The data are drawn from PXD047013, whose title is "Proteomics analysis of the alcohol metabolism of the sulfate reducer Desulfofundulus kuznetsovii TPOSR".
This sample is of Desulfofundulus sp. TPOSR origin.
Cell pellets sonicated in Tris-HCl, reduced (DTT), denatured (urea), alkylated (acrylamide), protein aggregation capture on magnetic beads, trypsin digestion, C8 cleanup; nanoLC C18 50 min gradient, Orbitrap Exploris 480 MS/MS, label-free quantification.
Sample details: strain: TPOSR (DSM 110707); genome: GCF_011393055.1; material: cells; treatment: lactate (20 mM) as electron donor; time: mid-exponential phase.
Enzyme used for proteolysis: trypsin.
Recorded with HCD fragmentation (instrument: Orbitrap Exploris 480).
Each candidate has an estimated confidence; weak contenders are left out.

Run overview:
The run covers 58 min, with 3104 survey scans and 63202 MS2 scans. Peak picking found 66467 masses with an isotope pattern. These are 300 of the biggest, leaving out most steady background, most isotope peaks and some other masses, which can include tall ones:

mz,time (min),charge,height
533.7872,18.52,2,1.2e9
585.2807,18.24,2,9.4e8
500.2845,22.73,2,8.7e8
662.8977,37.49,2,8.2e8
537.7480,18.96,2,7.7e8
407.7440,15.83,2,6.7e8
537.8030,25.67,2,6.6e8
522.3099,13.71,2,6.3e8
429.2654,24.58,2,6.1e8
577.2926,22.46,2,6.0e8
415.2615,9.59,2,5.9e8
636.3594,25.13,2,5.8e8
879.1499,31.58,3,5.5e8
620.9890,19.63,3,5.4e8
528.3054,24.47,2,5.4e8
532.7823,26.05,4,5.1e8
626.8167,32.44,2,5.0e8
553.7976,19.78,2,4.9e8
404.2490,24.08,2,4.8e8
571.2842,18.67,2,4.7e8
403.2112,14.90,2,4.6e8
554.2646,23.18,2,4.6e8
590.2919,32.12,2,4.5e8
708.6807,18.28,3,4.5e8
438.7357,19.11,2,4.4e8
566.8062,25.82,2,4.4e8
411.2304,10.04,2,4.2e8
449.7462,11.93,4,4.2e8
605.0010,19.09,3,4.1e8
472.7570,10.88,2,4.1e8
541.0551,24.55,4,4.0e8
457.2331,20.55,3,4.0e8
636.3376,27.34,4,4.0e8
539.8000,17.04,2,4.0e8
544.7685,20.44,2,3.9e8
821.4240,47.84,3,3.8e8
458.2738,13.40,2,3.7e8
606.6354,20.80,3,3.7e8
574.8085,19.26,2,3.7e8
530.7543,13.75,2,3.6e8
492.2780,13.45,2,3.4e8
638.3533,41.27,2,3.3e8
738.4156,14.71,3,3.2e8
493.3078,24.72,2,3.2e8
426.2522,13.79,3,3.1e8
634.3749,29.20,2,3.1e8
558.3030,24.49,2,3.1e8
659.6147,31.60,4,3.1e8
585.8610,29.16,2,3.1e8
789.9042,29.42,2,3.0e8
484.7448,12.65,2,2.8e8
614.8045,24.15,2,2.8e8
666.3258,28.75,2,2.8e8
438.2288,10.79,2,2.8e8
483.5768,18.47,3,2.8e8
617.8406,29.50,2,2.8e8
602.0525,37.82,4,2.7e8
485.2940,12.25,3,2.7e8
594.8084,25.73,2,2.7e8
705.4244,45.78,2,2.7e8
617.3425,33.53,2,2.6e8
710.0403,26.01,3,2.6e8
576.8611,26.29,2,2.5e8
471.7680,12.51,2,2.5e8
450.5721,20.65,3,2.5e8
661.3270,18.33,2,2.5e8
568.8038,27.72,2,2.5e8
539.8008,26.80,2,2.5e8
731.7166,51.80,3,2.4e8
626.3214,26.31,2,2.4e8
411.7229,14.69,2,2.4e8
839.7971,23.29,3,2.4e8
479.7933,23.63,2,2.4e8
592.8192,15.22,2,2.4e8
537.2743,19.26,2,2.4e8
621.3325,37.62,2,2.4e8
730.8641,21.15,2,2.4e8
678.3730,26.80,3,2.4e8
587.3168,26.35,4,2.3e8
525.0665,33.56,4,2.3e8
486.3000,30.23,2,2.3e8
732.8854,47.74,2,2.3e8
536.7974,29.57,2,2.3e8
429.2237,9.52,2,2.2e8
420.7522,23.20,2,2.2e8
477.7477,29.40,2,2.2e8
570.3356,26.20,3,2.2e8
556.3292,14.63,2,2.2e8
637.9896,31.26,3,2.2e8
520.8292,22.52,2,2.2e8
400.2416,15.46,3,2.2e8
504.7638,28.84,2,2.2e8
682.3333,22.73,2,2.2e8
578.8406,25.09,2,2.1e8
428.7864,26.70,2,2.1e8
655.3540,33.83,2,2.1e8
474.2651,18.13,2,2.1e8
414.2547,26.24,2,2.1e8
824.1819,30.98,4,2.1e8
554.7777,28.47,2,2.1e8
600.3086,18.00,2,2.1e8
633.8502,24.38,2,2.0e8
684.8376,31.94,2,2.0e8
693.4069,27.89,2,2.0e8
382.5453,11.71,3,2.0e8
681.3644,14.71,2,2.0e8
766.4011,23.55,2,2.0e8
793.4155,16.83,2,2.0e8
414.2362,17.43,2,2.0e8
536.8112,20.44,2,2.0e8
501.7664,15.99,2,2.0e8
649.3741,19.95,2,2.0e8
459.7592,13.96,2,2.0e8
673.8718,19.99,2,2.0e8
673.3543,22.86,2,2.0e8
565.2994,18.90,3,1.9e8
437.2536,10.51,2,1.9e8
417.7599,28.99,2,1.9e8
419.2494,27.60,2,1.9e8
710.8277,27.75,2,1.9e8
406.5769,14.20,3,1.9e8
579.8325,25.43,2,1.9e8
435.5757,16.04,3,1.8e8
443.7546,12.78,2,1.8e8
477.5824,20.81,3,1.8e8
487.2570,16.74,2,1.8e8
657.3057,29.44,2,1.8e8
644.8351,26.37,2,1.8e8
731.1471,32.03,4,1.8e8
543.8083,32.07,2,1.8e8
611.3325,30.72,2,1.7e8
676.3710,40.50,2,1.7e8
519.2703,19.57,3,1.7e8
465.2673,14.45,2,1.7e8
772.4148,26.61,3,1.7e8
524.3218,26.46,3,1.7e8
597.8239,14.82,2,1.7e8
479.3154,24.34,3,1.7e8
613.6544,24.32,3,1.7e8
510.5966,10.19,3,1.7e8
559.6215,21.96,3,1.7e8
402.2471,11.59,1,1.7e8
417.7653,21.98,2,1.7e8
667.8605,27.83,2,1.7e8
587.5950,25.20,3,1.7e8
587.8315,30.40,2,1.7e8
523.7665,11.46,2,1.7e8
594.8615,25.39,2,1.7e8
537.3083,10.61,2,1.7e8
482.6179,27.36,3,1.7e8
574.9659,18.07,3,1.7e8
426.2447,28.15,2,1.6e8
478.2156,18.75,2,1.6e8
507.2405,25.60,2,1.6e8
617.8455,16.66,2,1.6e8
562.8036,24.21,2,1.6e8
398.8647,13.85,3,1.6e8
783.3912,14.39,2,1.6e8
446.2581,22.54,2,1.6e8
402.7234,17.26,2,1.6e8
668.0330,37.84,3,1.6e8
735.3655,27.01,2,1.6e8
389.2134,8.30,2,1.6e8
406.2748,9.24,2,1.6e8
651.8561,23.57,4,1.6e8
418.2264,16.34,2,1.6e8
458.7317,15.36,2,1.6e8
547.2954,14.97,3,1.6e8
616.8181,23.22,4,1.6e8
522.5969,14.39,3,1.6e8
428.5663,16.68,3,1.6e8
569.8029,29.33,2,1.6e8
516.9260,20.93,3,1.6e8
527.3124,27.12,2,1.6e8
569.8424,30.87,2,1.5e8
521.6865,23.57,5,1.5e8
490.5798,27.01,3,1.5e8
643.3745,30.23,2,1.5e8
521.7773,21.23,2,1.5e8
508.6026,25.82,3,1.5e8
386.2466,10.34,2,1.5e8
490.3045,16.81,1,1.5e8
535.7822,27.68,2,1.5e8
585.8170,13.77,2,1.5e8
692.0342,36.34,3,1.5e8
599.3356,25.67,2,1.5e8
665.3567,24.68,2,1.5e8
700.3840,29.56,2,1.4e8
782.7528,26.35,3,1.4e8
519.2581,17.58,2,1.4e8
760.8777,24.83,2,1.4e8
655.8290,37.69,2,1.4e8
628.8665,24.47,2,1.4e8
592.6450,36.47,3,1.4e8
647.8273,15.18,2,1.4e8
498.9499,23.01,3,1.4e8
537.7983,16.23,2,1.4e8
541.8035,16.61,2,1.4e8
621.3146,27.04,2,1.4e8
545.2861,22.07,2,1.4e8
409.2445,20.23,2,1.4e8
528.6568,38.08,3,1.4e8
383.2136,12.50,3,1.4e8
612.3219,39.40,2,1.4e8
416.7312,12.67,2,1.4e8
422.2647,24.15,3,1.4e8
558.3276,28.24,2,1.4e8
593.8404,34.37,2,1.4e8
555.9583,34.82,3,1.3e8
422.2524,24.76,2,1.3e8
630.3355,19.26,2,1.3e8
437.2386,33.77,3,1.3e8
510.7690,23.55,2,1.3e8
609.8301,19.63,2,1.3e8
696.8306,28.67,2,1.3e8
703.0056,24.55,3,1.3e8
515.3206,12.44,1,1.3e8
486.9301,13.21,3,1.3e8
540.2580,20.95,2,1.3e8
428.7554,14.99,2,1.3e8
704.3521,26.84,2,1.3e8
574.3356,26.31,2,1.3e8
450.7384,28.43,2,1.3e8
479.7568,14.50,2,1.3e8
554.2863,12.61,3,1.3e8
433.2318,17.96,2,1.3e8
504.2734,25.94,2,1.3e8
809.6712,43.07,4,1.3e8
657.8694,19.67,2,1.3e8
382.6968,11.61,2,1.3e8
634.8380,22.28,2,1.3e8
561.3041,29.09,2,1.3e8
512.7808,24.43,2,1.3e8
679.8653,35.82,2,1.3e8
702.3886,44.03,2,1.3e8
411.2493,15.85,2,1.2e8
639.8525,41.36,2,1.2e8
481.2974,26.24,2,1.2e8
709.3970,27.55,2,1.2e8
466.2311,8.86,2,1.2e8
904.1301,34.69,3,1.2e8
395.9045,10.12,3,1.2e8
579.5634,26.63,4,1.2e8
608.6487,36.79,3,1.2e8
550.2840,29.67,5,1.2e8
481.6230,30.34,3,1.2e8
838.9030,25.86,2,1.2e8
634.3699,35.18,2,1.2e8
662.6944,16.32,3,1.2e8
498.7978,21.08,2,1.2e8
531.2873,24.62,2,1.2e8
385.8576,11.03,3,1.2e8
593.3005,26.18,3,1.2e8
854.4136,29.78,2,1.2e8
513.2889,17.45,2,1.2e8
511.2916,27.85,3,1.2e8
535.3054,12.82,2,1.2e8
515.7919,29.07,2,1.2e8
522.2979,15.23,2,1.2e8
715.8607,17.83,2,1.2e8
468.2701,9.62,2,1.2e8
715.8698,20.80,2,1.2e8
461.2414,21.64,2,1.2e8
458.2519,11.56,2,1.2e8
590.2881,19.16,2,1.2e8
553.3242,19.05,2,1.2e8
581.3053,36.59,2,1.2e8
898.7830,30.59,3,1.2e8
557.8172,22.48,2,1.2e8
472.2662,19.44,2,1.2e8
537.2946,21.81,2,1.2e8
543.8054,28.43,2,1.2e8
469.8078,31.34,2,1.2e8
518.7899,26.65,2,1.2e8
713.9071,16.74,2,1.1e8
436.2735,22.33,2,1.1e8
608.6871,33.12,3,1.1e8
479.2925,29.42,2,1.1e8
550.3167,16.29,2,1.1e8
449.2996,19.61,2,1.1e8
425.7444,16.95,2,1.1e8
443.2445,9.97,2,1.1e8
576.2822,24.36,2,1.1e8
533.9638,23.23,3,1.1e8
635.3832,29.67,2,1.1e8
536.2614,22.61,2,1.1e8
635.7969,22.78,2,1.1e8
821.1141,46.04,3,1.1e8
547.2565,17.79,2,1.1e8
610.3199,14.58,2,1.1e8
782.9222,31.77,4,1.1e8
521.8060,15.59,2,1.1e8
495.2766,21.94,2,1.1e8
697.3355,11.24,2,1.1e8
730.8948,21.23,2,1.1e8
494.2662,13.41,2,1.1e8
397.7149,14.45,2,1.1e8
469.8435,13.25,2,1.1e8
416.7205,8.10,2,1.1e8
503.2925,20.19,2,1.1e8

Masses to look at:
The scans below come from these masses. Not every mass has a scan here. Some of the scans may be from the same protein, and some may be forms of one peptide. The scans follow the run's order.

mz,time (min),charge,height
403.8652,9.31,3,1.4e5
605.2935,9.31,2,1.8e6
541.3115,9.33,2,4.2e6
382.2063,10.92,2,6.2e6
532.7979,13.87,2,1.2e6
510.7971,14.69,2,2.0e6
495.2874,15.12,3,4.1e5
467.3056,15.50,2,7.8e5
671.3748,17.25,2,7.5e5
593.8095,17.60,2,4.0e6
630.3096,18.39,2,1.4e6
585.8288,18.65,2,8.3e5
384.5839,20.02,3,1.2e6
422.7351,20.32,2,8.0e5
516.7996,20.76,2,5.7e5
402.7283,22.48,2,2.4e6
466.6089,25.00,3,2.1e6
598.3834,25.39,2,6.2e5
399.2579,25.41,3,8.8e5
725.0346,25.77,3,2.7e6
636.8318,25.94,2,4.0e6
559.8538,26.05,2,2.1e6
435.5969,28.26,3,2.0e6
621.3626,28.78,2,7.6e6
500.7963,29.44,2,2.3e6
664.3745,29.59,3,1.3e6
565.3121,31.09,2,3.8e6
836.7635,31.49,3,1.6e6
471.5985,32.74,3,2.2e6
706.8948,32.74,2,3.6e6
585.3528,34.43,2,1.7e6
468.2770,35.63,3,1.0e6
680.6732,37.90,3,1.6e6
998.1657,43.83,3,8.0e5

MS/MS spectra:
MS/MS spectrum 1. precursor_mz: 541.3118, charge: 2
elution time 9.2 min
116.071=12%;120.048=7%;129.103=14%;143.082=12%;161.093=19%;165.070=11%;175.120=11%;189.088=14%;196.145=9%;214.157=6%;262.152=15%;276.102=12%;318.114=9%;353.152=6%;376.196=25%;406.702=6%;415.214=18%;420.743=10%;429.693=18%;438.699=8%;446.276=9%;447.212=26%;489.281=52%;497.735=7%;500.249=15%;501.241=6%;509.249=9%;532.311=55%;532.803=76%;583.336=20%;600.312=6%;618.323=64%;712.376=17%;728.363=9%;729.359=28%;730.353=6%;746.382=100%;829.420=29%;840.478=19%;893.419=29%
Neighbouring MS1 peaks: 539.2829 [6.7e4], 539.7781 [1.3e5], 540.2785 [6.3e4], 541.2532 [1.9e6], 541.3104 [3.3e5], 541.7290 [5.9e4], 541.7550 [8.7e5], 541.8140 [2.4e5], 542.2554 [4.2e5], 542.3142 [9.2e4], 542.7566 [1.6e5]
Fragment matches:
  175.120 y1 +R
  446.276 y4 +GLT
  583.336 y5 +H
  712.376 y6 +E
  840.478 y7 +K
  420.743 y7(2+)
  214.157 a2
  532.311 precursor-18(2+)
  532.803 precursor-17(2+)
First choice: QLKEHGLTR (prob. 99%)
Source protein: Lon protease (lon, A0A1M6FKV4, Desulfofundulus thermosubterraneus)

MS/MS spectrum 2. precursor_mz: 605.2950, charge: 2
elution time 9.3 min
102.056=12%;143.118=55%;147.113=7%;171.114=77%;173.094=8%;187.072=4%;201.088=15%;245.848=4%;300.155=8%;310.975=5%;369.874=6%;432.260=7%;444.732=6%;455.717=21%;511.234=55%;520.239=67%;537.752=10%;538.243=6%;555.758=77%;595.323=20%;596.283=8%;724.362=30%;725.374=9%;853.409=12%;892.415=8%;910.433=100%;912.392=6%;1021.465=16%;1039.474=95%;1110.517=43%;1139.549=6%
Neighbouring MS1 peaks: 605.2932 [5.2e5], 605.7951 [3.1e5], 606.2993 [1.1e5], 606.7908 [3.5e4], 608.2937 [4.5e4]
Fragment matches:
  147.113 y1 +K
  432.260 y3 +RE
  595.323 y4 +Y
  724.362 y5 +E
  853.409 y6 +E
  910.433 y7 +G
  455.717 y7(2+)
  1039.474 y8 +E
  520.239 y8(2+)
  1110.517 y9 +A
  555.758 y9(2+)
  171.114 b2 +VA
  300.155 b3 +E
  892.415 y7-18
  1021.465 y8-18
  511.234 y8-18(2+)
  143.118 a2
  596.283 precursor-18(2+)
  173.094 int AE-28
  187.072 int EG
  201.088 int AE
  102.056 immonium E
First choice: VAEGEEYREK (prob. 99%)
Source protein: Lon protease (lon, A0A1M6FKV4, Desulfofundulus thermosubterraneus)

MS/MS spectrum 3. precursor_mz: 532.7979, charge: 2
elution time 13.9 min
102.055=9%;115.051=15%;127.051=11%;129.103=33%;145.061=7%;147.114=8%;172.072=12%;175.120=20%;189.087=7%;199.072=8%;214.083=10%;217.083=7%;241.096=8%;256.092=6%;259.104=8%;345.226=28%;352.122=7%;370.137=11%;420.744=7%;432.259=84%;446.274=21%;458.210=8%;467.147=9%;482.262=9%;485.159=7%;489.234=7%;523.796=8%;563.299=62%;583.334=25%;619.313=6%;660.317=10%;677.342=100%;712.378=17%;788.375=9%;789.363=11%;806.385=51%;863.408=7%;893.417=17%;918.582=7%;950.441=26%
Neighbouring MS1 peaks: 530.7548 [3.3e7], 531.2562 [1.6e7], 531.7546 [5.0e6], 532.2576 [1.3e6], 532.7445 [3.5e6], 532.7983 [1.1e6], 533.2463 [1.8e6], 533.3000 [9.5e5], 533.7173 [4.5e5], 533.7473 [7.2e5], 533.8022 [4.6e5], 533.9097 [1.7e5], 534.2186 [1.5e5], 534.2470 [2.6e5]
Relative to scan 1, this peptide measures about 17.03 Da lighter. Recurring here: that scan's y1, y4, y5, y6 and y7(2+).
Fragment matches:
  175.120 y1 +R
  446.274 y4 +GLT
  583.334 y5 +H
  712.378 y6 +E
  420.744 y7(2+) +K
  482.262 b4
  523.796 precursor-18(2+)
  102.055 immonium E
First choice: (pyro)-QLKEHGLTR (prob. 99%)
Source protein: Lon protease (lon, A0A1M6FKV4, Desulfofundulus thermosubterraneus)
Looks chimeric with: GGGSENMSGIR, 2+, precursor 532.74. Ions: b2 115.051, b3 172.072, b4 259.104, y3 345.226, y4 432.259, y5 563.299, y6 677.342, y7 806.385, y8 893.417, y9 950.441

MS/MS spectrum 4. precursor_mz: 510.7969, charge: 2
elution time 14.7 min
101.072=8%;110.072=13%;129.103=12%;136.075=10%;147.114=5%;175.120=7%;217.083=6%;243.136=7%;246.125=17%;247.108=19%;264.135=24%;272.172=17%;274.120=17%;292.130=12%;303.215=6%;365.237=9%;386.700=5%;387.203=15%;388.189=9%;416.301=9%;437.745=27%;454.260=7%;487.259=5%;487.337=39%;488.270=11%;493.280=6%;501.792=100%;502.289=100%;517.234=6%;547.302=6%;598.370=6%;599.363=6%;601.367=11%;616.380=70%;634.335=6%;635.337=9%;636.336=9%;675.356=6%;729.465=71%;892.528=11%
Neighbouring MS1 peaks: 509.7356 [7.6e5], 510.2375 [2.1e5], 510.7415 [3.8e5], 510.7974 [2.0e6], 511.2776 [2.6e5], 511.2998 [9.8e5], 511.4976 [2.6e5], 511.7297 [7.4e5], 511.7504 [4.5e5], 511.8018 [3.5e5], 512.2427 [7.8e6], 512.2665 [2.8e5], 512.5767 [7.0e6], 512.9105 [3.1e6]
Fragment matches:
  147.114 y1 +K
  303.215 y2 +R
  416.301 y3 +I
  487.337 y4 +A
  616.380 y5 +E
  729.465 y6 +I
  365.237 y6(2+)
  892.528 y7 +Y
  292.130 b2 +QY
  437.745 b7(2+)
  129.103 y1-18
  598.370 y5-18
  274.120 b2-18
  387.203 b3-18
  388.189 b3-17
  517.234 b4-17
  101.072 a1
  264.135 a2
  501.792 precursor-18(2+)
  502.289 precursor-17(2+)
  243.136 int IE
  136.075 immonium Y
First choice: QYIEAIRK (prob. 99%)
Source protein: PhoH-like protein (SAMN02745219_00054, A0A1M6A8M2, Desulfofundulus thermosubterraneus)

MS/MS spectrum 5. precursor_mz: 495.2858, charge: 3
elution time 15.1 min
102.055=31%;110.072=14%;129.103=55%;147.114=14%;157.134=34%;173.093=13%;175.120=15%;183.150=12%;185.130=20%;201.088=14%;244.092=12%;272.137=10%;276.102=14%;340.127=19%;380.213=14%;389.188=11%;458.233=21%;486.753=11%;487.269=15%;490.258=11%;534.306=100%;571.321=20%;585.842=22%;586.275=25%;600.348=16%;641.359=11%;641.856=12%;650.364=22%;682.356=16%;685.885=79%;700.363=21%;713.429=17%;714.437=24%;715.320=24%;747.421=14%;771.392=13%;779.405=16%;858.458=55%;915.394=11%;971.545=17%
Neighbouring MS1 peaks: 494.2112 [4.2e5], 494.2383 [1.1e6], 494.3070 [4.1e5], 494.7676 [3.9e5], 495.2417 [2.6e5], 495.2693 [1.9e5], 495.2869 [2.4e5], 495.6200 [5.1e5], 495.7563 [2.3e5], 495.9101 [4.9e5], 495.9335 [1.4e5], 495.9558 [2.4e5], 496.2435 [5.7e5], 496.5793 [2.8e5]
Fragment matches:
  147.114 y1 +K
  858.458 y7
  971.545 y8 +L
  585.842 y10(2+) +AK
  650.364 y11(2+) +E
  685.885 y12(2+) +A
  185.130 b2 +IA
  129.103 y1-18
  641.359 y11-18(2+)
  641.856 y11-17(2+)
  157.134 a2
  102.055 immonium E
First choice: IAEAKLPKEVEEK (prob. 99%)
Source protein: Lon protease (lon, A0A1M6FKV4, Desulfofundulus thermosubterraneus)
Looks chimeric with: DRWQEAELSHSK, 3+, precursor 495.91. Ions: b2 272.137, y5 571.321, b4 586.275, y6 700.363, b5 715.320, b7 915.394

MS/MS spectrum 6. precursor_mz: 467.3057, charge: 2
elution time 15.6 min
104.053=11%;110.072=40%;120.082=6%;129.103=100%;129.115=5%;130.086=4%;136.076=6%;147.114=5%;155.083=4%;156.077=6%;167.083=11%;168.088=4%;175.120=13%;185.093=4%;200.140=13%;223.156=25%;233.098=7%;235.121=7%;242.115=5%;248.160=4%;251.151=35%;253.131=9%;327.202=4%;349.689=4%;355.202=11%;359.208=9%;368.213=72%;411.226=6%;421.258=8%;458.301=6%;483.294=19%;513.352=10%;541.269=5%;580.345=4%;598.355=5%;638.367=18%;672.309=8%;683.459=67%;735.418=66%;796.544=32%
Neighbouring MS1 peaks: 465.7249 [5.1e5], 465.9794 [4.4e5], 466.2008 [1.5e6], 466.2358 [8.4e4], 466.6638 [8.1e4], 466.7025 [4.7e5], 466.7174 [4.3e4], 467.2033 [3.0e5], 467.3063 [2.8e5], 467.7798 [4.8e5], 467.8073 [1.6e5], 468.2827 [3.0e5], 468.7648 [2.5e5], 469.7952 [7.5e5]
Fragment matches:
  147.114 y1 +K
  513.352 y4 +LPR
  683.459 y5 +K(ac)
  796.544 y6 +L
  251.151 b2 +HL
  421.258 b3 +K(ac)
  129.103 y1-18
  130.086 y1-17
  223.156 a2
  458.301 precursor-18(2+)
  110.072 immonium H
  129.115 immonium R
First choice: HLK(ac)LPRK (prob. 65%)
Source protein: Sporulation integral membrane protein YtvI (ytvI, A0A6N7ITB2, Desulfofundulus thermobenzoicus), if the peptide is right

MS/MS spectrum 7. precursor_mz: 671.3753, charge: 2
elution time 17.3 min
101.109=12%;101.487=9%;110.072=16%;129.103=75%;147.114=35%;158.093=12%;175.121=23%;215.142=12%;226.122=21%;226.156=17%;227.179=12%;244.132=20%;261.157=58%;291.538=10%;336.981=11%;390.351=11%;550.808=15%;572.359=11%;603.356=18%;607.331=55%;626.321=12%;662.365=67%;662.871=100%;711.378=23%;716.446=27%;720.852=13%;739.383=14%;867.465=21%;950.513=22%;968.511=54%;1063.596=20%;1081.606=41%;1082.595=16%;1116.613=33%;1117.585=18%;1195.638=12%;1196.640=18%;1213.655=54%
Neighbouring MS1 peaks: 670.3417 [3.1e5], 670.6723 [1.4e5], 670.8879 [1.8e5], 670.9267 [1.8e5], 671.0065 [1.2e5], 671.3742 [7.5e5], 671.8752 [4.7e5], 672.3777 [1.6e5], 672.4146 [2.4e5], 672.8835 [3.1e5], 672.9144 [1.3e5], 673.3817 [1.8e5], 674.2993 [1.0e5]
Fragment matches:
  147.114 y1 +K
  261.157 y2 +N
  603.356 y6
  716.446 y7 +I
  1116.613 y11
  1213.655 y12 +P
  607.331 y12(2+)
  226.156 b2 +KP
  626.321 b6
  867.465 b9 +IGA
  968.511 b10 +T
  1081.606 b11 +I
  1195.638 b12 +N
  129.103 y1-18
  244.132 y2-17
  1196.640 y12-17
  950.513 b10-18
  1063.596 b11-18
  101.109 a1
  662.365 precursor-18(2+)
  662.871 precursor-17(2+)
  215.142 int TI
First choice: KPGDEVIGATINK (prob. 99%)
Source protein: Copper-exporting P-type ATPase (SAMN02745219_00061, A0A1M6A907, Desulfofundulus thermosubterraneus)

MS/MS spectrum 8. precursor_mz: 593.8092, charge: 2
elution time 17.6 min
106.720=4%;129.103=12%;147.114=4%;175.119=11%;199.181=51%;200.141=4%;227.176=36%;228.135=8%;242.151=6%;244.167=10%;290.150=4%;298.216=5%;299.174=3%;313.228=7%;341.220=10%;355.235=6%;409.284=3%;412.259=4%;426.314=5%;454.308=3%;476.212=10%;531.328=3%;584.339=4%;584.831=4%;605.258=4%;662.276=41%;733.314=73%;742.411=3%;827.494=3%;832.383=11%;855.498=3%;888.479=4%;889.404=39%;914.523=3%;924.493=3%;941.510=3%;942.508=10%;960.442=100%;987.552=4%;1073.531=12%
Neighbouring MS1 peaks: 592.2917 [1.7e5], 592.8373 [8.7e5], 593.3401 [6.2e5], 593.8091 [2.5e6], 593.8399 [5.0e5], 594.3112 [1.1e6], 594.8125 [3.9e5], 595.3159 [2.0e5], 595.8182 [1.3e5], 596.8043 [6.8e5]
Fragment matches:
  175.119 y1 +R
  290.150 y2 +D
  476.212 y4 +GE
  605.258 y5 +E
  662.276 y6 +G
  733.314 y7 +A
  832.383 y8 +V
  889.404 y9 +G
  960.442 y10 +A
  1073.531 y11 +L
  227.176 b2 +IL
  298.216 b3 +A
  355.235 b4 +G
  454.308 b5 +V
  199.181 a2
  228.135 int AGV
  242.151 int LAG
  299.174 int AGVA
  341.220 int LAGV
First choice: ILAGVAGEGEDR (prob. 99%)
Source protein: Heterodisulfide reductase subunit B (SAMN02745219_01634, A0A1M6G5B7, Desulfofundulus thermosubterraneus)

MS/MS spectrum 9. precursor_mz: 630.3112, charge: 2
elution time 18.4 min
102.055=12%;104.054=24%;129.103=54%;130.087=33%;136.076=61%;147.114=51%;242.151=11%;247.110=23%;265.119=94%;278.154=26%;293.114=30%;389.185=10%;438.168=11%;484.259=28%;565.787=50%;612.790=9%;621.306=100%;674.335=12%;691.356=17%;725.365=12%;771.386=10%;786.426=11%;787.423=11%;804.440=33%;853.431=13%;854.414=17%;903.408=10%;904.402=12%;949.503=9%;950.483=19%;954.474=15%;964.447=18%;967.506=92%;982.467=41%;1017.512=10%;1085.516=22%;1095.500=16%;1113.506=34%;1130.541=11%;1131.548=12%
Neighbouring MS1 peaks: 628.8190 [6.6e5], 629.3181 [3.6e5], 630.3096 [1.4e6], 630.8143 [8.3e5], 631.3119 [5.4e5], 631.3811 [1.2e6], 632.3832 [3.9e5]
Fragment matches:
  147.114 y1 +K
  278.154 y2 +M
  691.356 y5 +REQ
  804.440 y6 +L
  967.506 y7 +Y
  484.259 y7(2+)
  565.787 y8(2+) +Y
  293.114 b2 +EY
  725.365 b5 +YLR
  854.414 b6 +E
  982.467 b7 +Q
  1113.506 b8 +M
  129.103 y1-18
  130.087 y1-17
  389.185 y3-17
  674.335 y5-17
  786.426 y6-18
  787.423 y6-17
  949.503 y7-18
  950.483 y7-17
  438.168 b3-18
  964.447 b7-18
  1095.500 b8-18
  102.055 a1
  265.119 a2
  954.474 a7
  1085.516 a8
  621.306 precursor-18(2+)
  104.054 immonium M
  136.076 immonium Y
First choice: EYYLREQMK (prob. 99%)
Source protein: Lon protease (lon, A0A1M6FKV4, Desulfofundulus thermosubterraneus)

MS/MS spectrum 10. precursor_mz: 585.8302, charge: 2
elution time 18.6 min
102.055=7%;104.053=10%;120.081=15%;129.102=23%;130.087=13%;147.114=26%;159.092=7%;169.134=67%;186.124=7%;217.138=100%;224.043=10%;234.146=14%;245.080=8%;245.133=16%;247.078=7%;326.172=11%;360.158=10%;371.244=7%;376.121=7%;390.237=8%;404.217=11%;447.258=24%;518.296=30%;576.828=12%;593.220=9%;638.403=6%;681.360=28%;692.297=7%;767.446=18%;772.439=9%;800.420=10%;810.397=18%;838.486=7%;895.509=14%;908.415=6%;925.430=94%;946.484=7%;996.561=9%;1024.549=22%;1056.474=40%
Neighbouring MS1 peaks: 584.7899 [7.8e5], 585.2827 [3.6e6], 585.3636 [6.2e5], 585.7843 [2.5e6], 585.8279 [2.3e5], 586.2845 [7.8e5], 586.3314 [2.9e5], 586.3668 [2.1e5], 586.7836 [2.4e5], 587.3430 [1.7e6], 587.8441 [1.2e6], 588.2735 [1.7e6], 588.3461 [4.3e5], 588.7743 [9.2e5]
Fragment matches:
  147.114 y1 +K
  404.217 y4 +AGE
  800.420 y8
  371.244 b3 +LTR
  638.403 b6 +PAV
  767.446 b7 +E
  838.486 b8 +A
  895.509 b9 +G
  1024.549 b10 +E
  129.102 y1-18
  130.087 y1-17
  996.561 a10
  576.828 precursor-18(2+)
  102.055 immonium E
First choice: LTRPAVEAGEK (prob. 99%)
Source protein: PhoH-like protein (SAMN02745219_00054, A0A1M6A8M2, Desulfofundulus thermosubterraneus)

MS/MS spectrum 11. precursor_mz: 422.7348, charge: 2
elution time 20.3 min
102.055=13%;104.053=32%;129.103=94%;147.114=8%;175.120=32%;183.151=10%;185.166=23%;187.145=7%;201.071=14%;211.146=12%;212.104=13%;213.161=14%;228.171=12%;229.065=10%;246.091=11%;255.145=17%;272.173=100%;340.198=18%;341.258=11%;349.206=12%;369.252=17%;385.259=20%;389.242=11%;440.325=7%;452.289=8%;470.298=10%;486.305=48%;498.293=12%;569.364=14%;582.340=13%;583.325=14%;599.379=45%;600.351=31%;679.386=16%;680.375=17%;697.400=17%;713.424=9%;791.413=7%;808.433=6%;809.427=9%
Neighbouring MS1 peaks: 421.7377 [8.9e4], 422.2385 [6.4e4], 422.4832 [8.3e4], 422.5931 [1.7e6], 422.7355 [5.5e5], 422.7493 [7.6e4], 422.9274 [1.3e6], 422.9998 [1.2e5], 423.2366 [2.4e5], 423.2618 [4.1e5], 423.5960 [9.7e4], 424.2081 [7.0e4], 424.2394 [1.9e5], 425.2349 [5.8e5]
Fragment matches:
  147.114 y1 +K
  389.242 y3 +LE
  599.379 y5 +PL
  713.424 y6 +N
  246.091 b2 +MN
  129.103 y1-18
  229.065 b2-17
  102.055 immonium E
  104.053 immonium M
First choice: MNPLLEK (prob. 75%)
Source protein: SAM-dependent methyltransferase, MidA family (SAMN02745219_02514, A0A1M6J5F2, Desulfofundulus thermosubterraneus), if the peptide is right
Looks chimeric with: VKLVEPNTIPR, 3+, precursor 422.59. Ions: y1 175.120, b2 228.171, y2 272.173, b3 341.258, y3 385.259, b4 440.325, y4 486.305, y5 600.351, y6 697.400

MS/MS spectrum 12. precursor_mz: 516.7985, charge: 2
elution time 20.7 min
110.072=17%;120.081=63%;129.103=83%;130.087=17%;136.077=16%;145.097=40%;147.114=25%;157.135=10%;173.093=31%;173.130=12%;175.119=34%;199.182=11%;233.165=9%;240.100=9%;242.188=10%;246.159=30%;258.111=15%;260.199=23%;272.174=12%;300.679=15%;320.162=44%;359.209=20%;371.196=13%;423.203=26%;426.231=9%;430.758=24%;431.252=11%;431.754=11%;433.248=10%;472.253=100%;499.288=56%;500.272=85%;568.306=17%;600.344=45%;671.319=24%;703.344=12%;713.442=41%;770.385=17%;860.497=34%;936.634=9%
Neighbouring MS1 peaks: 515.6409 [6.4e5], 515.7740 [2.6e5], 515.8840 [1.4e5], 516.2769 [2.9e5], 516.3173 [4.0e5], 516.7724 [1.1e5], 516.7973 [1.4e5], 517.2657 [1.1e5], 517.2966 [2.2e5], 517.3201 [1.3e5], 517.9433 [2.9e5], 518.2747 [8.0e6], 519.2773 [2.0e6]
Fragment matches:
  175.119 y1 +R
  246.159 y2 +A
  472.253 y4 +PE
  600.344 y5 +K
  300.679 y5(2+)
  713.442 y6 +L
  860.497 y7 +F
  430.758 y7(2+)
  173.093 b2 +TA
  320.162 b3 +F
  433.248 b4 +L
  272.174 b5-18(2+)
  145.097 a2
  242.188 int LK
  120.081 immonium F
First choice: TAFLKPEAR (prob. 99%)
Source protein: Chemotaxis protein MotA (SAMN02745219_02754, A0A1M6K0W3, Desulfofundulus thermosubterraneus)

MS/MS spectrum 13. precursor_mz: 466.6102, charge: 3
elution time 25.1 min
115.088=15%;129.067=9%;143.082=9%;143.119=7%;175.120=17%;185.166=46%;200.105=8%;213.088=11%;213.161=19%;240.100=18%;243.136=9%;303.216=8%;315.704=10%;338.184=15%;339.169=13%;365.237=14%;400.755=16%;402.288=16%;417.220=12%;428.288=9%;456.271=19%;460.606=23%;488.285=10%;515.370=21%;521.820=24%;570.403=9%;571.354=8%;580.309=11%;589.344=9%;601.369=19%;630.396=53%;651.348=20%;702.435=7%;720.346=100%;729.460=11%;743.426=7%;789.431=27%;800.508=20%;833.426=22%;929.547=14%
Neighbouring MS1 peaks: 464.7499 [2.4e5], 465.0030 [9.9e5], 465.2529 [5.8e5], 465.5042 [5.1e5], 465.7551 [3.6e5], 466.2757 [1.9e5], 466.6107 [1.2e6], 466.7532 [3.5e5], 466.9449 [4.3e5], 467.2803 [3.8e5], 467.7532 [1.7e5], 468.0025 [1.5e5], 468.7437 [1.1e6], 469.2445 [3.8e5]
Fragment matches:
  175.120 y1 +R
  303.216 y2 +K
  402.288 y3 +V
  515.370 y4 +I
  630.396 y5 +D
  315.704 y5(2+)
  729.460 y6 +V
  365.237 y6(2+)
  800.508 y7 +A
  400.755 y7(2+)
  929.547 y8 +E
  521.820 y9(2+) +L
  571.354 y10(2+) +V
  456.271 y8-18(2+)
  240.100 b2-17
  338.184 b3-18
  339.169 b3-17
  580.309 b5-18
  651.348 b6-18
  460.606 precursor-18(3+)
  185.166 int VL-28
  213.161 int VL
  243.136 int LE
First choice: QQVLEAVDIVKR (prob. 99%)
Source protein: Lon protease (lon, A0A1M6FKV4, Desulfofundulus thermosubterraneus)

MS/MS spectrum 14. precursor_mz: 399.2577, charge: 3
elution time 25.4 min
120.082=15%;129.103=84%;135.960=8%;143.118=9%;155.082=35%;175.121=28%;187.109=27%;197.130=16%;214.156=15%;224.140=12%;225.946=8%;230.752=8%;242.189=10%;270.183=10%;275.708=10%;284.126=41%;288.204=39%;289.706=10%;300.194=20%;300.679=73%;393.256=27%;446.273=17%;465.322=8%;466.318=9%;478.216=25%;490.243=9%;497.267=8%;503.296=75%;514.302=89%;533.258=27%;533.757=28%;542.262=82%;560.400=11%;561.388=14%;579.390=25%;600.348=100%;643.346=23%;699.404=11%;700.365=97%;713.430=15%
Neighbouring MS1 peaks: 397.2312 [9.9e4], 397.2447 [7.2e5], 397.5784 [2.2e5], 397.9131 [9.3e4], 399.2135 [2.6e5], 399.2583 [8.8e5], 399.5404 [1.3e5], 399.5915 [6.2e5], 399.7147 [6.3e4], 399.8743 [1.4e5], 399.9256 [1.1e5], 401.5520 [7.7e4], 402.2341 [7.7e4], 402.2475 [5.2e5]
Fragment matches:
  175.121 y1 +R
  288.204 y2 +I
  446.273 y4 +GT
  503.296 y5 +G
  600.348 y6 +P
  300.679 y6(2+)
  713.430 y7 +L
  224.140 b2-18
  465.322 b4-18
  579.390 b5-17
  289.706 b5-18(2+)
  214.156 a2
  393.256 precursor-18(3+)
First choice: QLLKLPGGTIR (prob. 99%)
Source protein: Lon protease (lon, A0A1M6FKV4, Desulfofundulus thermosubterraneus)

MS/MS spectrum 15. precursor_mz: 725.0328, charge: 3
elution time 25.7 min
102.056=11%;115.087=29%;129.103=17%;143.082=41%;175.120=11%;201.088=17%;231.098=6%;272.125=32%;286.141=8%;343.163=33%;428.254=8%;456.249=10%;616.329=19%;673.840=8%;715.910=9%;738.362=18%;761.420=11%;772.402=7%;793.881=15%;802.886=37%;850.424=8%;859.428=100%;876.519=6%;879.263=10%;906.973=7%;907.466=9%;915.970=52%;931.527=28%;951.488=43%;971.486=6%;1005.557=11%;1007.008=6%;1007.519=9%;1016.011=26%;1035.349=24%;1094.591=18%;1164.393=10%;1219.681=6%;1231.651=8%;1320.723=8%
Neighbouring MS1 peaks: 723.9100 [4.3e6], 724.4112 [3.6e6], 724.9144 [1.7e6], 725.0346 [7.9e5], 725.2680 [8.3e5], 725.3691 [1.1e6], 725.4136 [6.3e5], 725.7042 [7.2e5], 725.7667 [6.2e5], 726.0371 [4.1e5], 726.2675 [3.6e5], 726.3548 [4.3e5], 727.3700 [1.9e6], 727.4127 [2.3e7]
Fragment matches: no assignments
First choice: no reliable match

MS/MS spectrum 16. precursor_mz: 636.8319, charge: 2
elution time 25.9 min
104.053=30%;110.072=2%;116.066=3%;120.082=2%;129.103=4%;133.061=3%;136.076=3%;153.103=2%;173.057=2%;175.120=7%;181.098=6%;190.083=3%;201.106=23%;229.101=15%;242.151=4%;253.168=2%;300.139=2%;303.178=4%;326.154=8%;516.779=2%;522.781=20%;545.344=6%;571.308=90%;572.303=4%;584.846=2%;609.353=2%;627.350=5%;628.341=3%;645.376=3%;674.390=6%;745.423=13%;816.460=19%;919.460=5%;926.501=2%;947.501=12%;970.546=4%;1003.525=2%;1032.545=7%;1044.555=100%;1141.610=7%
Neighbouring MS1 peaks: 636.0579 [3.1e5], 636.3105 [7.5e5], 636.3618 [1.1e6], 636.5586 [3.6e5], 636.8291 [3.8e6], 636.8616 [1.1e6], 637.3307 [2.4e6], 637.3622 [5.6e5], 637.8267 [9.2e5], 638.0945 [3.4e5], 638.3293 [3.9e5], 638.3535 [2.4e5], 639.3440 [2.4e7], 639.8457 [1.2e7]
Fragment matches:
  175.120 y1 +R
  545.344 y5
  674.390 y6 +E
  745.423 y7 +A
  816.460 y8 +A
  947.501 y9 +M
  1044.555 y10 +P
  522.781 y10(2+)
  1141.610 y11 +P
  571.308 y11(2+)
  229.101 b2 +MP
  326.154 b3 +P
  201.106 a2
  300.139 int PMA
  104.053 immonium M
First choice: MPPMAAESAVIR (prob. 99%)
Source protein: Lon protease (lon, A0A1M6FKV4, Desulfofundulus thermosubterraneus)

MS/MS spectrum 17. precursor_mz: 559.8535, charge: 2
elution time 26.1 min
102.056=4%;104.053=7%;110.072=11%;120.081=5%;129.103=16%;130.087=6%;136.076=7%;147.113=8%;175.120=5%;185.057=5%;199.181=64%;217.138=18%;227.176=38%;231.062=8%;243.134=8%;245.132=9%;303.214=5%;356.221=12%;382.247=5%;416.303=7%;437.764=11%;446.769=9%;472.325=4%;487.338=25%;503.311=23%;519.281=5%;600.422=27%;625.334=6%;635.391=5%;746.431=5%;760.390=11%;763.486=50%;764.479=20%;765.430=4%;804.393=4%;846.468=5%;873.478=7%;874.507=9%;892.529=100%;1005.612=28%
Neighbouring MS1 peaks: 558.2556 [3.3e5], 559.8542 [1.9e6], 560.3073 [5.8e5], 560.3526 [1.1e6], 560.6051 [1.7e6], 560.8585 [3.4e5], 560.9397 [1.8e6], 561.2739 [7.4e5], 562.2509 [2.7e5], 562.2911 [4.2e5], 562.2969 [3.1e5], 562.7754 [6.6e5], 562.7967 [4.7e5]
Fragment matches:
  147.113 y1 +K
  303.214 y2 +R
  416.303 y3 +I
  487.338 y4 +A
  600.422 y5 +L
  763.486 y6 +Y
  382.247 y6(2+)
  892.529 y7 +E
  446.769 y7(2+)
  1005.612 y8 +L
  503.311 y8(2+)
  227.176 b2 +IL
  356.221 b3 +E
  519.281 b4 +Y
  129.103 y1-18
  130.087 y1-17
  437.764 y7-18(2+)
  199.181 a2
  243.134 int LE
  102.056 immonium E
  136.076 immonium Y
First choice: ILEYLAIRK (prob. 99%)
Source protein: Lon protease (lon, A0A1M6FKV4, Desulfofundulus thermosubterraneus)

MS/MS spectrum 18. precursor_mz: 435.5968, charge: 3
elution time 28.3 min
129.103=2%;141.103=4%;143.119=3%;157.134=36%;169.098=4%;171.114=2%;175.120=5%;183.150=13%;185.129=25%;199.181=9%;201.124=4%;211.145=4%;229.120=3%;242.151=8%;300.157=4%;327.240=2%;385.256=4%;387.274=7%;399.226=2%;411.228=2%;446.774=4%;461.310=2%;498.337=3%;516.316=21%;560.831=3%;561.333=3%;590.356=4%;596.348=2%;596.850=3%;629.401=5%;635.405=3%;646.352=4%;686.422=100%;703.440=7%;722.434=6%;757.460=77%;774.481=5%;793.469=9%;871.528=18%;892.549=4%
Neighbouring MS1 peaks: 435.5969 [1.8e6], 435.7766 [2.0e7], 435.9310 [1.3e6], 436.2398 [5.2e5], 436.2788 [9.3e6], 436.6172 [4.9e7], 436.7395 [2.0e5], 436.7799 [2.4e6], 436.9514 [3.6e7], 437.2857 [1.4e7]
Fragment matches:
  175.120 y1 +R
  385.256 y3 +PL
  498.337 y4 +L
  635.405 y5 +H
  722.434 y6 +S
  793.469 y7 +A
  892.549 y8 +V
  446.774 y8(2+)
  560.831 y10(2+) +DI
  596.348 y11(2+) +A
  185.129 b2 +LA
  300.157 b3 +D
  157.134 a2
  399.226 int ADIV
  561.333 y10(2+) 13C
  596.850 y11(2+) 13C
First choice: LADIVASHLPLR (prob. 99%)
Source protein: Lon protease (lon, A0A1M6FKV4, Desulfofundulus thermosubterraneus)
Looks chimeric with: IAGLEVLR, 2+, precursor 435.78. Ions: b3 242.151, y3 387.274, y4 516.316, y5 629.401, y6 686.422, y7 757.460

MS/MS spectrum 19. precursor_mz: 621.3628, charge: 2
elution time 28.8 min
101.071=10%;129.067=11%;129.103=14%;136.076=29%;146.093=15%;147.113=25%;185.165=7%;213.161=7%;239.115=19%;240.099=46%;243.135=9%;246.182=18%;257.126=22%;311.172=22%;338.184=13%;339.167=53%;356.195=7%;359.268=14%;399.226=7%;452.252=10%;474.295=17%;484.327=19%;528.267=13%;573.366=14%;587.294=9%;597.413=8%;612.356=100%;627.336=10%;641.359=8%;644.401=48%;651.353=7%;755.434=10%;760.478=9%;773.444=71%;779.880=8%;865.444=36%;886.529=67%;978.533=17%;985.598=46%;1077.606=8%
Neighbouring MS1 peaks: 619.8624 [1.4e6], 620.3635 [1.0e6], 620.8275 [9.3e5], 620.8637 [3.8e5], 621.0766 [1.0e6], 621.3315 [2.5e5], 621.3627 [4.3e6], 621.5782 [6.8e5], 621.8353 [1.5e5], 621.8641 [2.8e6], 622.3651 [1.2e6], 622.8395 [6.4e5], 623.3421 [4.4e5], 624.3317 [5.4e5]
Compared with scan 13, this peptide measures about 156.10 Da lighter. Shifted by that mass: that scan's y2 to 147.113 (y1 here), y4 to 359.268 (y3 here), y5 to 474.295 (y4 here), y6 to 573.366 (y5 here), y7 to 644.401 (y6 here).
Fragment matches:
  147.113 y1 +K
  246.182 y2 +V
  359.268 y3 +I
  474.295 y4 +D
  573.366 y5 +V
  644.401 y6 +A
  773.444 y7 +E
  886.529 y8 +L
  985.598 y9 +V
  257.126 b2 +QQ
  356.195 b3 +V
  129.103 y1-18
  755.434 y7-18
  239.115 b2-18
  240.099 b2-17
  338.184 b3-18
  339.167 b3-17
  452.252 b4-17
  651.353 b6-18
  865.444 b8-18
  978.533 b9-18
  1077.606 b10-18
  101.071 a1
  612.356 precursor-18(2+)
  185.165 int VL-28
  213.161 int VL
  243.135 int LE
  399.226 int AVDI
First choice: QQVLEAVDIVK (prob. 99%)
Source protein: Lon protease (lon, A0A1M6FKV4, Desulfofundulus thermosubterraneus)

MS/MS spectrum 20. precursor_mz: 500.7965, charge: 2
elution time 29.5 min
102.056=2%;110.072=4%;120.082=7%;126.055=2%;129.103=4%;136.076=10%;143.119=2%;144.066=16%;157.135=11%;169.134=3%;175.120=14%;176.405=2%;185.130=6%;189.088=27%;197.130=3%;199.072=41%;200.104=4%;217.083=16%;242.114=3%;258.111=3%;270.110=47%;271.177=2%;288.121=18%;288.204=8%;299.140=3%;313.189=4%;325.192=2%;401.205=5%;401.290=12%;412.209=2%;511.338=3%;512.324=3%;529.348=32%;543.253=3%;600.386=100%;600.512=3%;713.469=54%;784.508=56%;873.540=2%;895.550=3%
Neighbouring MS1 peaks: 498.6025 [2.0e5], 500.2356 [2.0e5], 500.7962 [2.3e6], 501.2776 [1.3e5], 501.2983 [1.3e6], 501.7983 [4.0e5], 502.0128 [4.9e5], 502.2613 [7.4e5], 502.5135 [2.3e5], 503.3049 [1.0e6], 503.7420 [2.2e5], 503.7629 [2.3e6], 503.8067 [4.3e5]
Fragment matches:
  175.120 y1 +R
  288.204 y2 +I
  401.290 y3 +I
  529.348 y4 +Q
  600.386 y5 +A
  713.469 y6 +L
  784.508 y7 +A
  217.083 b2 +DT
  288.121 b3 +A
  401.205 b4 +L
  271.177 y2-17
  511.338 y4-18
  512.324 y4-17
  199.072 b2-18
  270.110 b3-18
  189.088 a2
  157.135 int AL-28
  185.130 int AL
  200.104 int AQ
  313.189 int LAQ
First choice: DTALAQIIR (prob. 99%)
Source protein: a variant or close relative of Copper-exporting P-type ATPase (SAMN02745219_00061, A0A1M6A907, Desulfofundulus thermosubterraneus)

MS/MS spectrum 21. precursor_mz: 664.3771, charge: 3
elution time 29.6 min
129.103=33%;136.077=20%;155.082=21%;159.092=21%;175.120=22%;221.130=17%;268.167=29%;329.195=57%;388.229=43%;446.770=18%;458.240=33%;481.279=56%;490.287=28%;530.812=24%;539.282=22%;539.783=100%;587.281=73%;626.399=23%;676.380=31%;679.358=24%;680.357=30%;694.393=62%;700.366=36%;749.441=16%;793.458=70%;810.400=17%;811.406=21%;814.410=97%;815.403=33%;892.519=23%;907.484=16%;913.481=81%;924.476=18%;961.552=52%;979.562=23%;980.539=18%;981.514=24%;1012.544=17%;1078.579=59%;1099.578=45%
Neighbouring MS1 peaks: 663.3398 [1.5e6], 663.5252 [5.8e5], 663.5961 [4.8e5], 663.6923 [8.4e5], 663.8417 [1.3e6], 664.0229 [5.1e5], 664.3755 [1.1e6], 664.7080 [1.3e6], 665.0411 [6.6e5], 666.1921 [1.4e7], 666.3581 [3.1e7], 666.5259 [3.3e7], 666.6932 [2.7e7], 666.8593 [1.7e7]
Fragment matches:
  175.120 y1 +R
  329.195 y3 +PG
  458.240 y4 +E
  587.281 y5 +E
  700.366 y6 +L
  814.410 y7 +N
  913.481 y8 +V
  1012.544 y9 +V
  1099.578 y10 +S
  694.393 b6
  793.458 b7 +V
  892.519 b8 +V
  446.770 b8(2+)
  979.562 b9 +S
  490.287 b9(2+)
  676.380 b6-18
  388.229 b7-18(2+)
  961.552 b9-18
  481.279 b9-18(2+)
  530.812 b10-18(2+)
  155.082 int PG
First choice: RIPPETVVSVVNLEEPGR (prob. 90%)
Source protein: Lon protease (lon, A0A1M6FKV4, Desulfofundulus thermosubterraneus)

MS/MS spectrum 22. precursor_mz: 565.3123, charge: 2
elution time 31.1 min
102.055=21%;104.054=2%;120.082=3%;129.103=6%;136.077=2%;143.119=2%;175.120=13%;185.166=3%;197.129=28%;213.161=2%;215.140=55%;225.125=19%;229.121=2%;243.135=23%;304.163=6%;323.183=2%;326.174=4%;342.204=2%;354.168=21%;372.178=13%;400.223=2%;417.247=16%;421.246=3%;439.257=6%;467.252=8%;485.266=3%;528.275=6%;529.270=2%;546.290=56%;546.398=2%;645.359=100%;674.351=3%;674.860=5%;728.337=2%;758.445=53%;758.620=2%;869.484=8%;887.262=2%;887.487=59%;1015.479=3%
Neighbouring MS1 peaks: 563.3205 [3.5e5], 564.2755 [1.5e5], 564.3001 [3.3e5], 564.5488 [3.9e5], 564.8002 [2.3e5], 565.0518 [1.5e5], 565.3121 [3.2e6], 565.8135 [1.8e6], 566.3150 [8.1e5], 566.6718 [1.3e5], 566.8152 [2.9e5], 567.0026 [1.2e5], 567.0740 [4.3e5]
Fragment matches:
  175.120 y1 +R
  304.163 y2 +E
  417.247 y3 +L
  546.290 y4 +E
  645.359 y5 +V
  323.183 y5(2+)
  758.445 y6 +I
  887.487 y7 +E
  243.135 b2 +EL
  372.178 b3 +E
  485.266 b4 +I
  400.223 y3-17
  528.275 y4-18
  869.484 y7-18
  225.125 b2-18
  354.168 b3-18
  467.252 b4-18
  102.055 a1
  215.140 a2
  185.166 int IV-28
  213.161 int IV
  229.121 int VE
  342.204 int EIV
First choice: ELEIVELER (prob. 99%)
Source protein: Lon protease (lon, A0A1M6FKV4, Desulfofundulus thermosubterraneus)

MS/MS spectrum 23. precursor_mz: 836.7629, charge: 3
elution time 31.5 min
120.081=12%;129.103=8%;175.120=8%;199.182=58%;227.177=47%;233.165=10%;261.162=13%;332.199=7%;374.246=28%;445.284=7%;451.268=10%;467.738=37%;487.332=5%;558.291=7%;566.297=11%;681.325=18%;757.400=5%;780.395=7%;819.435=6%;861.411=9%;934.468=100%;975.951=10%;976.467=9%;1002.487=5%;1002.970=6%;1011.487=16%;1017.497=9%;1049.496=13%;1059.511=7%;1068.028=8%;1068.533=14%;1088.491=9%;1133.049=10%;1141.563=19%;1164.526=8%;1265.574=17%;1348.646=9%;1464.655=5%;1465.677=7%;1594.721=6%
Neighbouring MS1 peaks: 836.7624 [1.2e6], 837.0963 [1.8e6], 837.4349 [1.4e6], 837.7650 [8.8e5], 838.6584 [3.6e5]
Fragment matches:
  175.120 y1 +R
  451.268 y3 +IY
  566.297 y4 +D
  681.325 y5 +D
  780.395 y6 +V
  934.468 y8 +PG
  467.738 y8(2+)
  1049.496 y9 +D
  1164.526 y10 +D
  1265.574 y11 +T
  861.411 y15(2+)
  1011.487 y18(2+) +ATQ
  1068.028 y19(2+) +L
  1141.563 y20(2+) +F
  227.177 b2 +II
  374.246 b3 +F
  487.332 b4 +L
  1002.970 y18-17(2+)
  1059.511 y19-17(2+)
  1133.049 y20-17(2+)
  199.182 a2
  233.165 int IF-28
  261.162 int IF
  332.199 int FLA
  445.284 int IFLA
  120.081 immonium F
  1068.533 y19(2+) 13C
First choice: IIFLATQKEAQTDDPGVDDIYR (prob. 99%)
Source protein: Lon protease (lon, A0A1M6FKV4, Desulfofundulus thermosubterraneus)

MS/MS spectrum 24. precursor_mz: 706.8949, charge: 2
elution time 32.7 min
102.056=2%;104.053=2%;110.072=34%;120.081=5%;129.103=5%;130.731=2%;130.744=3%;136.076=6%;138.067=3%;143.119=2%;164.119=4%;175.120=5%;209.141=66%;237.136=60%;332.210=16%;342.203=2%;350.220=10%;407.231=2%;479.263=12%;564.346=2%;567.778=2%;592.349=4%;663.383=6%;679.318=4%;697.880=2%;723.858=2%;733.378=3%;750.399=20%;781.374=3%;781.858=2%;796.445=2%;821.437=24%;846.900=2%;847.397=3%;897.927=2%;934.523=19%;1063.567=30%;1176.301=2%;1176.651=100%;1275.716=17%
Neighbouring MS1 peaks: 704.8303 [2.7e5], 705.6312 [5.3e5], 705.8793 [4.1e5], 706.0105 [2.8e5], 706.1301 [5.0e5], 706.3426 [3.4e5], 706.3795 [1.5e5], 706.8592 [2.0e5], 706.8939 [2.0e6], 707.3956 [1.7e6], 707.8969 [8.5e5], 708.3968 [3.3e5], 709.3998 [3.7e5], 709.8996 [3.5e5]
Fragment matches:
  175.120 y1 +R
  750.399 y6
  821.437 y7 +A
  934.523 y8 +I
  1063.567 y9 +E
  1176.651 y10 +I
  1275.716 y11 +V
  237.136 b2 +HV
  350.220 b3 +I
  479.263 b4 +E
  592.349 b5 +I
  663.383 b6 +A
  733.378 y6-17
  332.210 b3-18
  209.141 a2
  697.880 precursor-18(2+)
  342.203 int VIE
  102.056 immonium E
  104.053 immonium M
  110.072 immonium H
  136.076 immonium Y
First choice: HVIEIAPLAYMR (prob. 99%)
Source protein: PhoH-like protein (SAMN02745219_00054, A0A1M6A8M2, Desulfofundulus thermosubterraneus)

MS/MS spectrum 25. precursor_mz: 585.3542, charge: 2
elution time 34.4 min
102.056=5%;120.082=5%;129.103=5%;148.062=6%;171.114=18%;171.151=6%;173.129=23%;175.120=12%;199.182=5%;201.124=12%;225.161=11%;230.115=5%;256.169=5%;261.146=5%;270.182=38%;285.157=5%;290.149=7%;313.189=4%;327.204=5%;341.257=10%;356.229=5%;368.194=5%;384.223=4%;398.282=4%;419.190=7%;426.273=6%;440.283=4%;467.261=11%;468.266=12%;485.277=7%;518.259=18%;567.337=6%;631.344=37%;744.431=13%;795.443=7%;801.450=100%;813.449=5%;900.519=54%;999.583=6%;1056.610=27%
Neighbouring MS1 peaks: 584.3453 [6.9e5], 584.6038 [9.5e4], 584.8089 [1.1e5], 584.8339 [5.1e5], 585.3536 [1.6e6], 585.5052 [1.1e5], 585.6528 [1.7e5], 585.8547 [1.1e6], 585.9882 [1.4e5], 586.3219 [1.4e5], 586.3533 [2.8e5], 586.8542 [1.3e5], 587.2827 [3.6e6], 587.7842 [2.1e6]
Fragment matches:
  175.120 y1 +R
  290.149 y2 +D
  419.190 y3 +E
  518.259 y4 +V
  631.344 y5 +L
  744.431 y6 +I
  801.450 y7 +G
  900.519 y8 +V
  999.583 y9 +V
  1056.610 y10 +G
  171.114 b2 +IG
  270.182 b3 +V
  426.273 b5 +VG
  256.169 int GVV
  313.189 int GVVG
  102.056 immonium E
First choice: IGVVGILVEDR (prob. 90%)
Source protein: Putative iron-only hydrogenase system regulator (SAMN02745219_02202, A0A1M6I577, Desulfofundulus thermosubterraneus)

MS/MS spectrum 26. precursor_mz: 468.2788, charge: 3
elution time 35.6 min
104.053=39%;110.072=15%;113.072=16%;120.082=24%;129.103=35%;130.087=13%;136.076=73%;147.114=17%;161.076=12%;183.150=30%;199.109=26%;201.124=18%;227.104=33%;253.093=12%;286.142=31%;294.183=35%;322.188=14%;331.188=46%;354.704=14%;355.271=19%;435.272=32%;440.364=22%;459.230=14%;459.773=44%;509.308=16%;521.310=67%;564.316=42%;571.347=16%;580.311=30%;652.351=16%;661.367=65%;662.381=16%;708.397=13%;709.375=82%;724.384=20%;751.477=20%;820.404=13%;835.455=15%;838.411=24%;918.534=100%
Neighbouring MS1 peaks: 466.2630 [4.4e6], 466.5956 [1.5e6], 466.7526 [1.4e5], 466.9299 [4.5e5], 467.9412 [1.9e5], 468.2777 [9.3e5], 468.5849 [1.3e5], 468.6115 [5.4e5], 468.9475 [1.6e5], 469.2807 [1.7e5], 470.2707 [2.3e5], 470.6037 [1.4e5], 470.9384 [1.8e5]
Fragment matches:
  147.114 y1 +K
  294.183 y2 +F
  521.310 y5 +GGI
  652.351 y6 +M
  709.375 y7 +G
  838.411 y8 +E
  355.271 b3 +KLL
  751.477 b7
  129.103 y1-18
  130.087 y1-17
  820.404 y8-18
  459.230 y9-18(2+)
  104.053 immonium M
  120.082 immonium F
First choice: KLLLPEGMGGIFK (prob. 99%)
Source protein: SAM-dependent methyltransferase, MidA family (SAMN02745219_02514, A0A1M6J5F2, Desulfofundulus thermosubterraneus)
Looks chimeric with: TLHDLYPELFR, 3+, precursor 468.58. Ions: y2 322.188, y3 435.272, y4 564.316, b5 580.311, y5 661.367

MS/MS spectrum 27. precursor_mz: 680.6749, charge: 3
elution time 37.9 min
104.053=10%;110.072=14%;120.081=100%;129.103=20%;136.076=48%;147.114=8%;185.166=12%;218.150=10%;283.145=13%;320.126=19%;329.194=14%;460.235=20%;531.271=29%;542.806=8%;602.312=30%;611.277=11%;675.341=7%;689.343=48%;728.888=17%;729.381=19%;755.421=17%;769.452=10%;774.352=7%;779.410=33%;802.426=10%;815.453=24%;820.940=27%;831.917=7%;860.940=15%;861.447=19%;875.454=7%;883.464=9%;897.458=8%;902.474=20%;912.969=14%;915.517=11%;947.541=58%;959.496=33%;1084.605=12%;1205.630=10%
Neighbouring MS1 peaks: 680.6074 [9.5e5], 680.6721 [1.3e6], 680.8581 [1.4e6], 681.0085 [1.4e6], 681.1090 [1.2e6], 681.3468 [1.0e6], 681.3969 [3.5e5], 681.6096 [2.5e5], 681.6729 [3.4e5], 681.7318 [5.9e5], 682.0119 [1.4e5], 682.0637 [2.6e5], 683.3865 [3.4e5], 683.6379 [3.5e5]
Fragment matches:
  147.114 y1 +K
  218.150 y2 +A
  947.541 y9
  1084.605 y10 +H
  542.806 y10(2+)
  728.888 y14(2+)
  779.410 y15(2+) +T
  860.940 y16(2+) +Y
  320.126 b3 +GDF
  129.103 y1-18
  104.053 immonium M
  110.072 immonium H
  120.081 immonium F
  136.076 immonium Y
  861.447 y16(2+) 13C
First choice: GDFYTSADVHPLFGAMLAK (prob. 90%)
Source protein: SAM-dependent methyltransferase, MidA family (SAMN02745219_02514, A0A1M6J5F2, Desulfofundulus thermosubterraneus)

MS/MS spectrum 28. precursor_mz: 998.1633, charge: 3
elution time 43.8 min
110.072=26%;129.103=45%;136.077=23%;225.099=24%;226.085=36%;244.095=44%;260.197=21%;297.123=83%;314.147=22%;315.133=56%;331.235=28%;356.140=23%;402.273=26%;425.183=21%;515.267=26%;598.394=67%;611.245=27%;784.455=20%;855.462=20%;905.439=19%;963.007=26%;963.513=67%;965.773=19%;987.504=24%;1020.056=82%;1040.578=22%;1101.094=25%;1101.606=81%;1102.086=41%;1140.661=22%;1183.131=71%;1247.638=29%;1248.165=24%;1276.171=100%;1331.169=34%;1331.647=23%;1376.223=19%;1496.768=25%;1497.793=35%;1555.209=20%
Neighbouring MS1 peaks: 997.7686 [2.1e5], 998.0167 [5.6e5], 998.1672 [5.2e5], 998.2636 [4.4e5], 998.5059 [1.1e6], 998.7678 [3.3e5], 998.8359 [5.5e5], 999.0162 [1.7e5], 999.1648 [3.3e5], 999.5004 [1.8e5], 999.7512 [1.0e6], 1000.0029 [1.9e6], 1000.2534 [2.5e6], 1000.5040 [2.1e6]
Fragment matches: no assignments
First choice: no confident match

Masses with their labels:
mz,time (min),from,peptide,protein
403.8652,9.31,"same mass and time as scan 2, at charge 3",VAEGEEYREK,lon
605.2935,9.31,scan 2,VAEGEEYREK,lon
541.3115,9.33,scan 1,QLKEHGLTR,lon
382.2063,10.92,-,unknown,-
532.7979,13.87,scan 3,(pyro)-QLKEHGLTR,lon
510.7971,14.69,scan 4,QYIEAIRK,PhoH-like protein (A0A1M6A8M2)
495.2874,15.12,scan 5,IAEAKLPKEVEEK,lon
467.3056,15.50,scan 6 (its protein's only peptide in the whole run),HLK(ac)LPRK (uncertain),"ytvI, if the peptide is right (rests on one peptide)"
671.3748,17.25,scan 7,KPGDEVIGATINK,Copper-exporting P-type ATPase (A0A1M6A907)
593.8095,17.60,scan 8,ILAGVAGEGEDR,Heterodisulfide reductase subunit B (A0A1M6G5B7)
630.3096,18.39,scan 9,EYYLREQMK,lon
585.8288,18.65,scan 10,LTRPAVEAGEK,PhoH-like protein (A0A1M6A8M2)
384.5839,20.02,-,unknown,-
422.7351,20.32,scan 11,MNPLLEK (uncertain),"SAM-dependent methyltransferase, MidA family (A0A1M6J5F2), if the peptide is right"
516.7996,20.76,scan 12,TAFLKPEAR,Chemotaxis protein MotA (A0A1M6K0W3)
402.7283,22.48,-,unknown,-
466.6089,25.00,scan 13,QQVLEAVDIVKR,lon
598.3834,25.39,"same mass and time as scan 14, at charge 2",QLLKLPGGTIR,lon
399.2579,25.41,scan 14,QLLKLPGGTIR,lon
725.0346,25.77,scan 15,unknown,-
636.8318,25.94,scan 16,MPPMAAESAVIR,lon
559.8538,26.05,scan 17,ILEYLAIRK,lon
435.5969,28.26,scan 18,LADIVASHLPLR,lon
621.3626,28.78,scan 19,QQVLEAVDIVK,lon
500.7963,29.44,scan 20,DTALAQIIR,a variant or close relative of Copper-exporting P-type ATPase (A0A1M6A907)
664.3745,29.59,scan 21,RIPPETVVSVVNLEEPGR,lon
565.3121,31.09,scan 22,ELEIVELER,lon
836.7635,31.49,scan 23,IIFLATQKEAQTDDPGVDDIYR,lon
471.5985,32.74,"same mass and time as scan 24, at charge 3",HVIEIAPLAYMR,PhoH-like protein (A0A1M6A8M2)
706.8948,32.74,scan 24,HVIEIAPLAYMR,PhoH-like protein (A0A1M6A8M2)
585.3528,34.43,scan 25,IGVVGILVEDR,Putative iron-only hydrogenase system regulator (A0A1M6I577)
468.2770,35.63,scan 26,KLLLPEGMGGIFK,"SAM-dependent methyltransferase, MidA family (A0A1M6J5F2)"
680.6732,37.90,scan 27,GDFYTSADVHPLFGAMLAK,"SAM-dependent methyltransferase, MidA family (A0A1M6J5F2)"
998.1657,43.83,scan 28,unknown,-

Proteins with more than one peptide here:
- Scans 1, 2, 3, 5, 9, 13, 14, 16, 17, 18, 19, 21, 22 and 23: 13 peptides of Lon protease (lon, A0A1M6FKV4, Desulfofundulus thermosubterraneus). These scans cover residues 46-67, 76-86, 144-173, 178-189, 200-208, 224-232, 245-267, 278-289, 331-339 and 508-516 of its 811 residues.
- Scans 4, 10 and 24: 3 peptides of PhoH-like protein (SAMN02745219_00054, A0A1M6A8M2, Desulfofundulus thermosubterraneus). These scans cover residues 121-128, 164-174 and 213-224 of its 318 residues.
- Scans 7 and 20: 2 peptides of Copper-exporting P-type ATPase (SAMN02745219_00061, A0A1M6A907, Desulfofundulus thermosubterraneus) or of its close relatives.
- Scans 26 and 27: 2 peptides of SAM-dependent methyltransferase, MidA family (SAMN02745219_02514, A0A1M6J5F2, Desulfofundulus thermosubterraneus). These scans cover residues 47-65 and 345-357 of its 383 residues. Scan 11 may belong here too.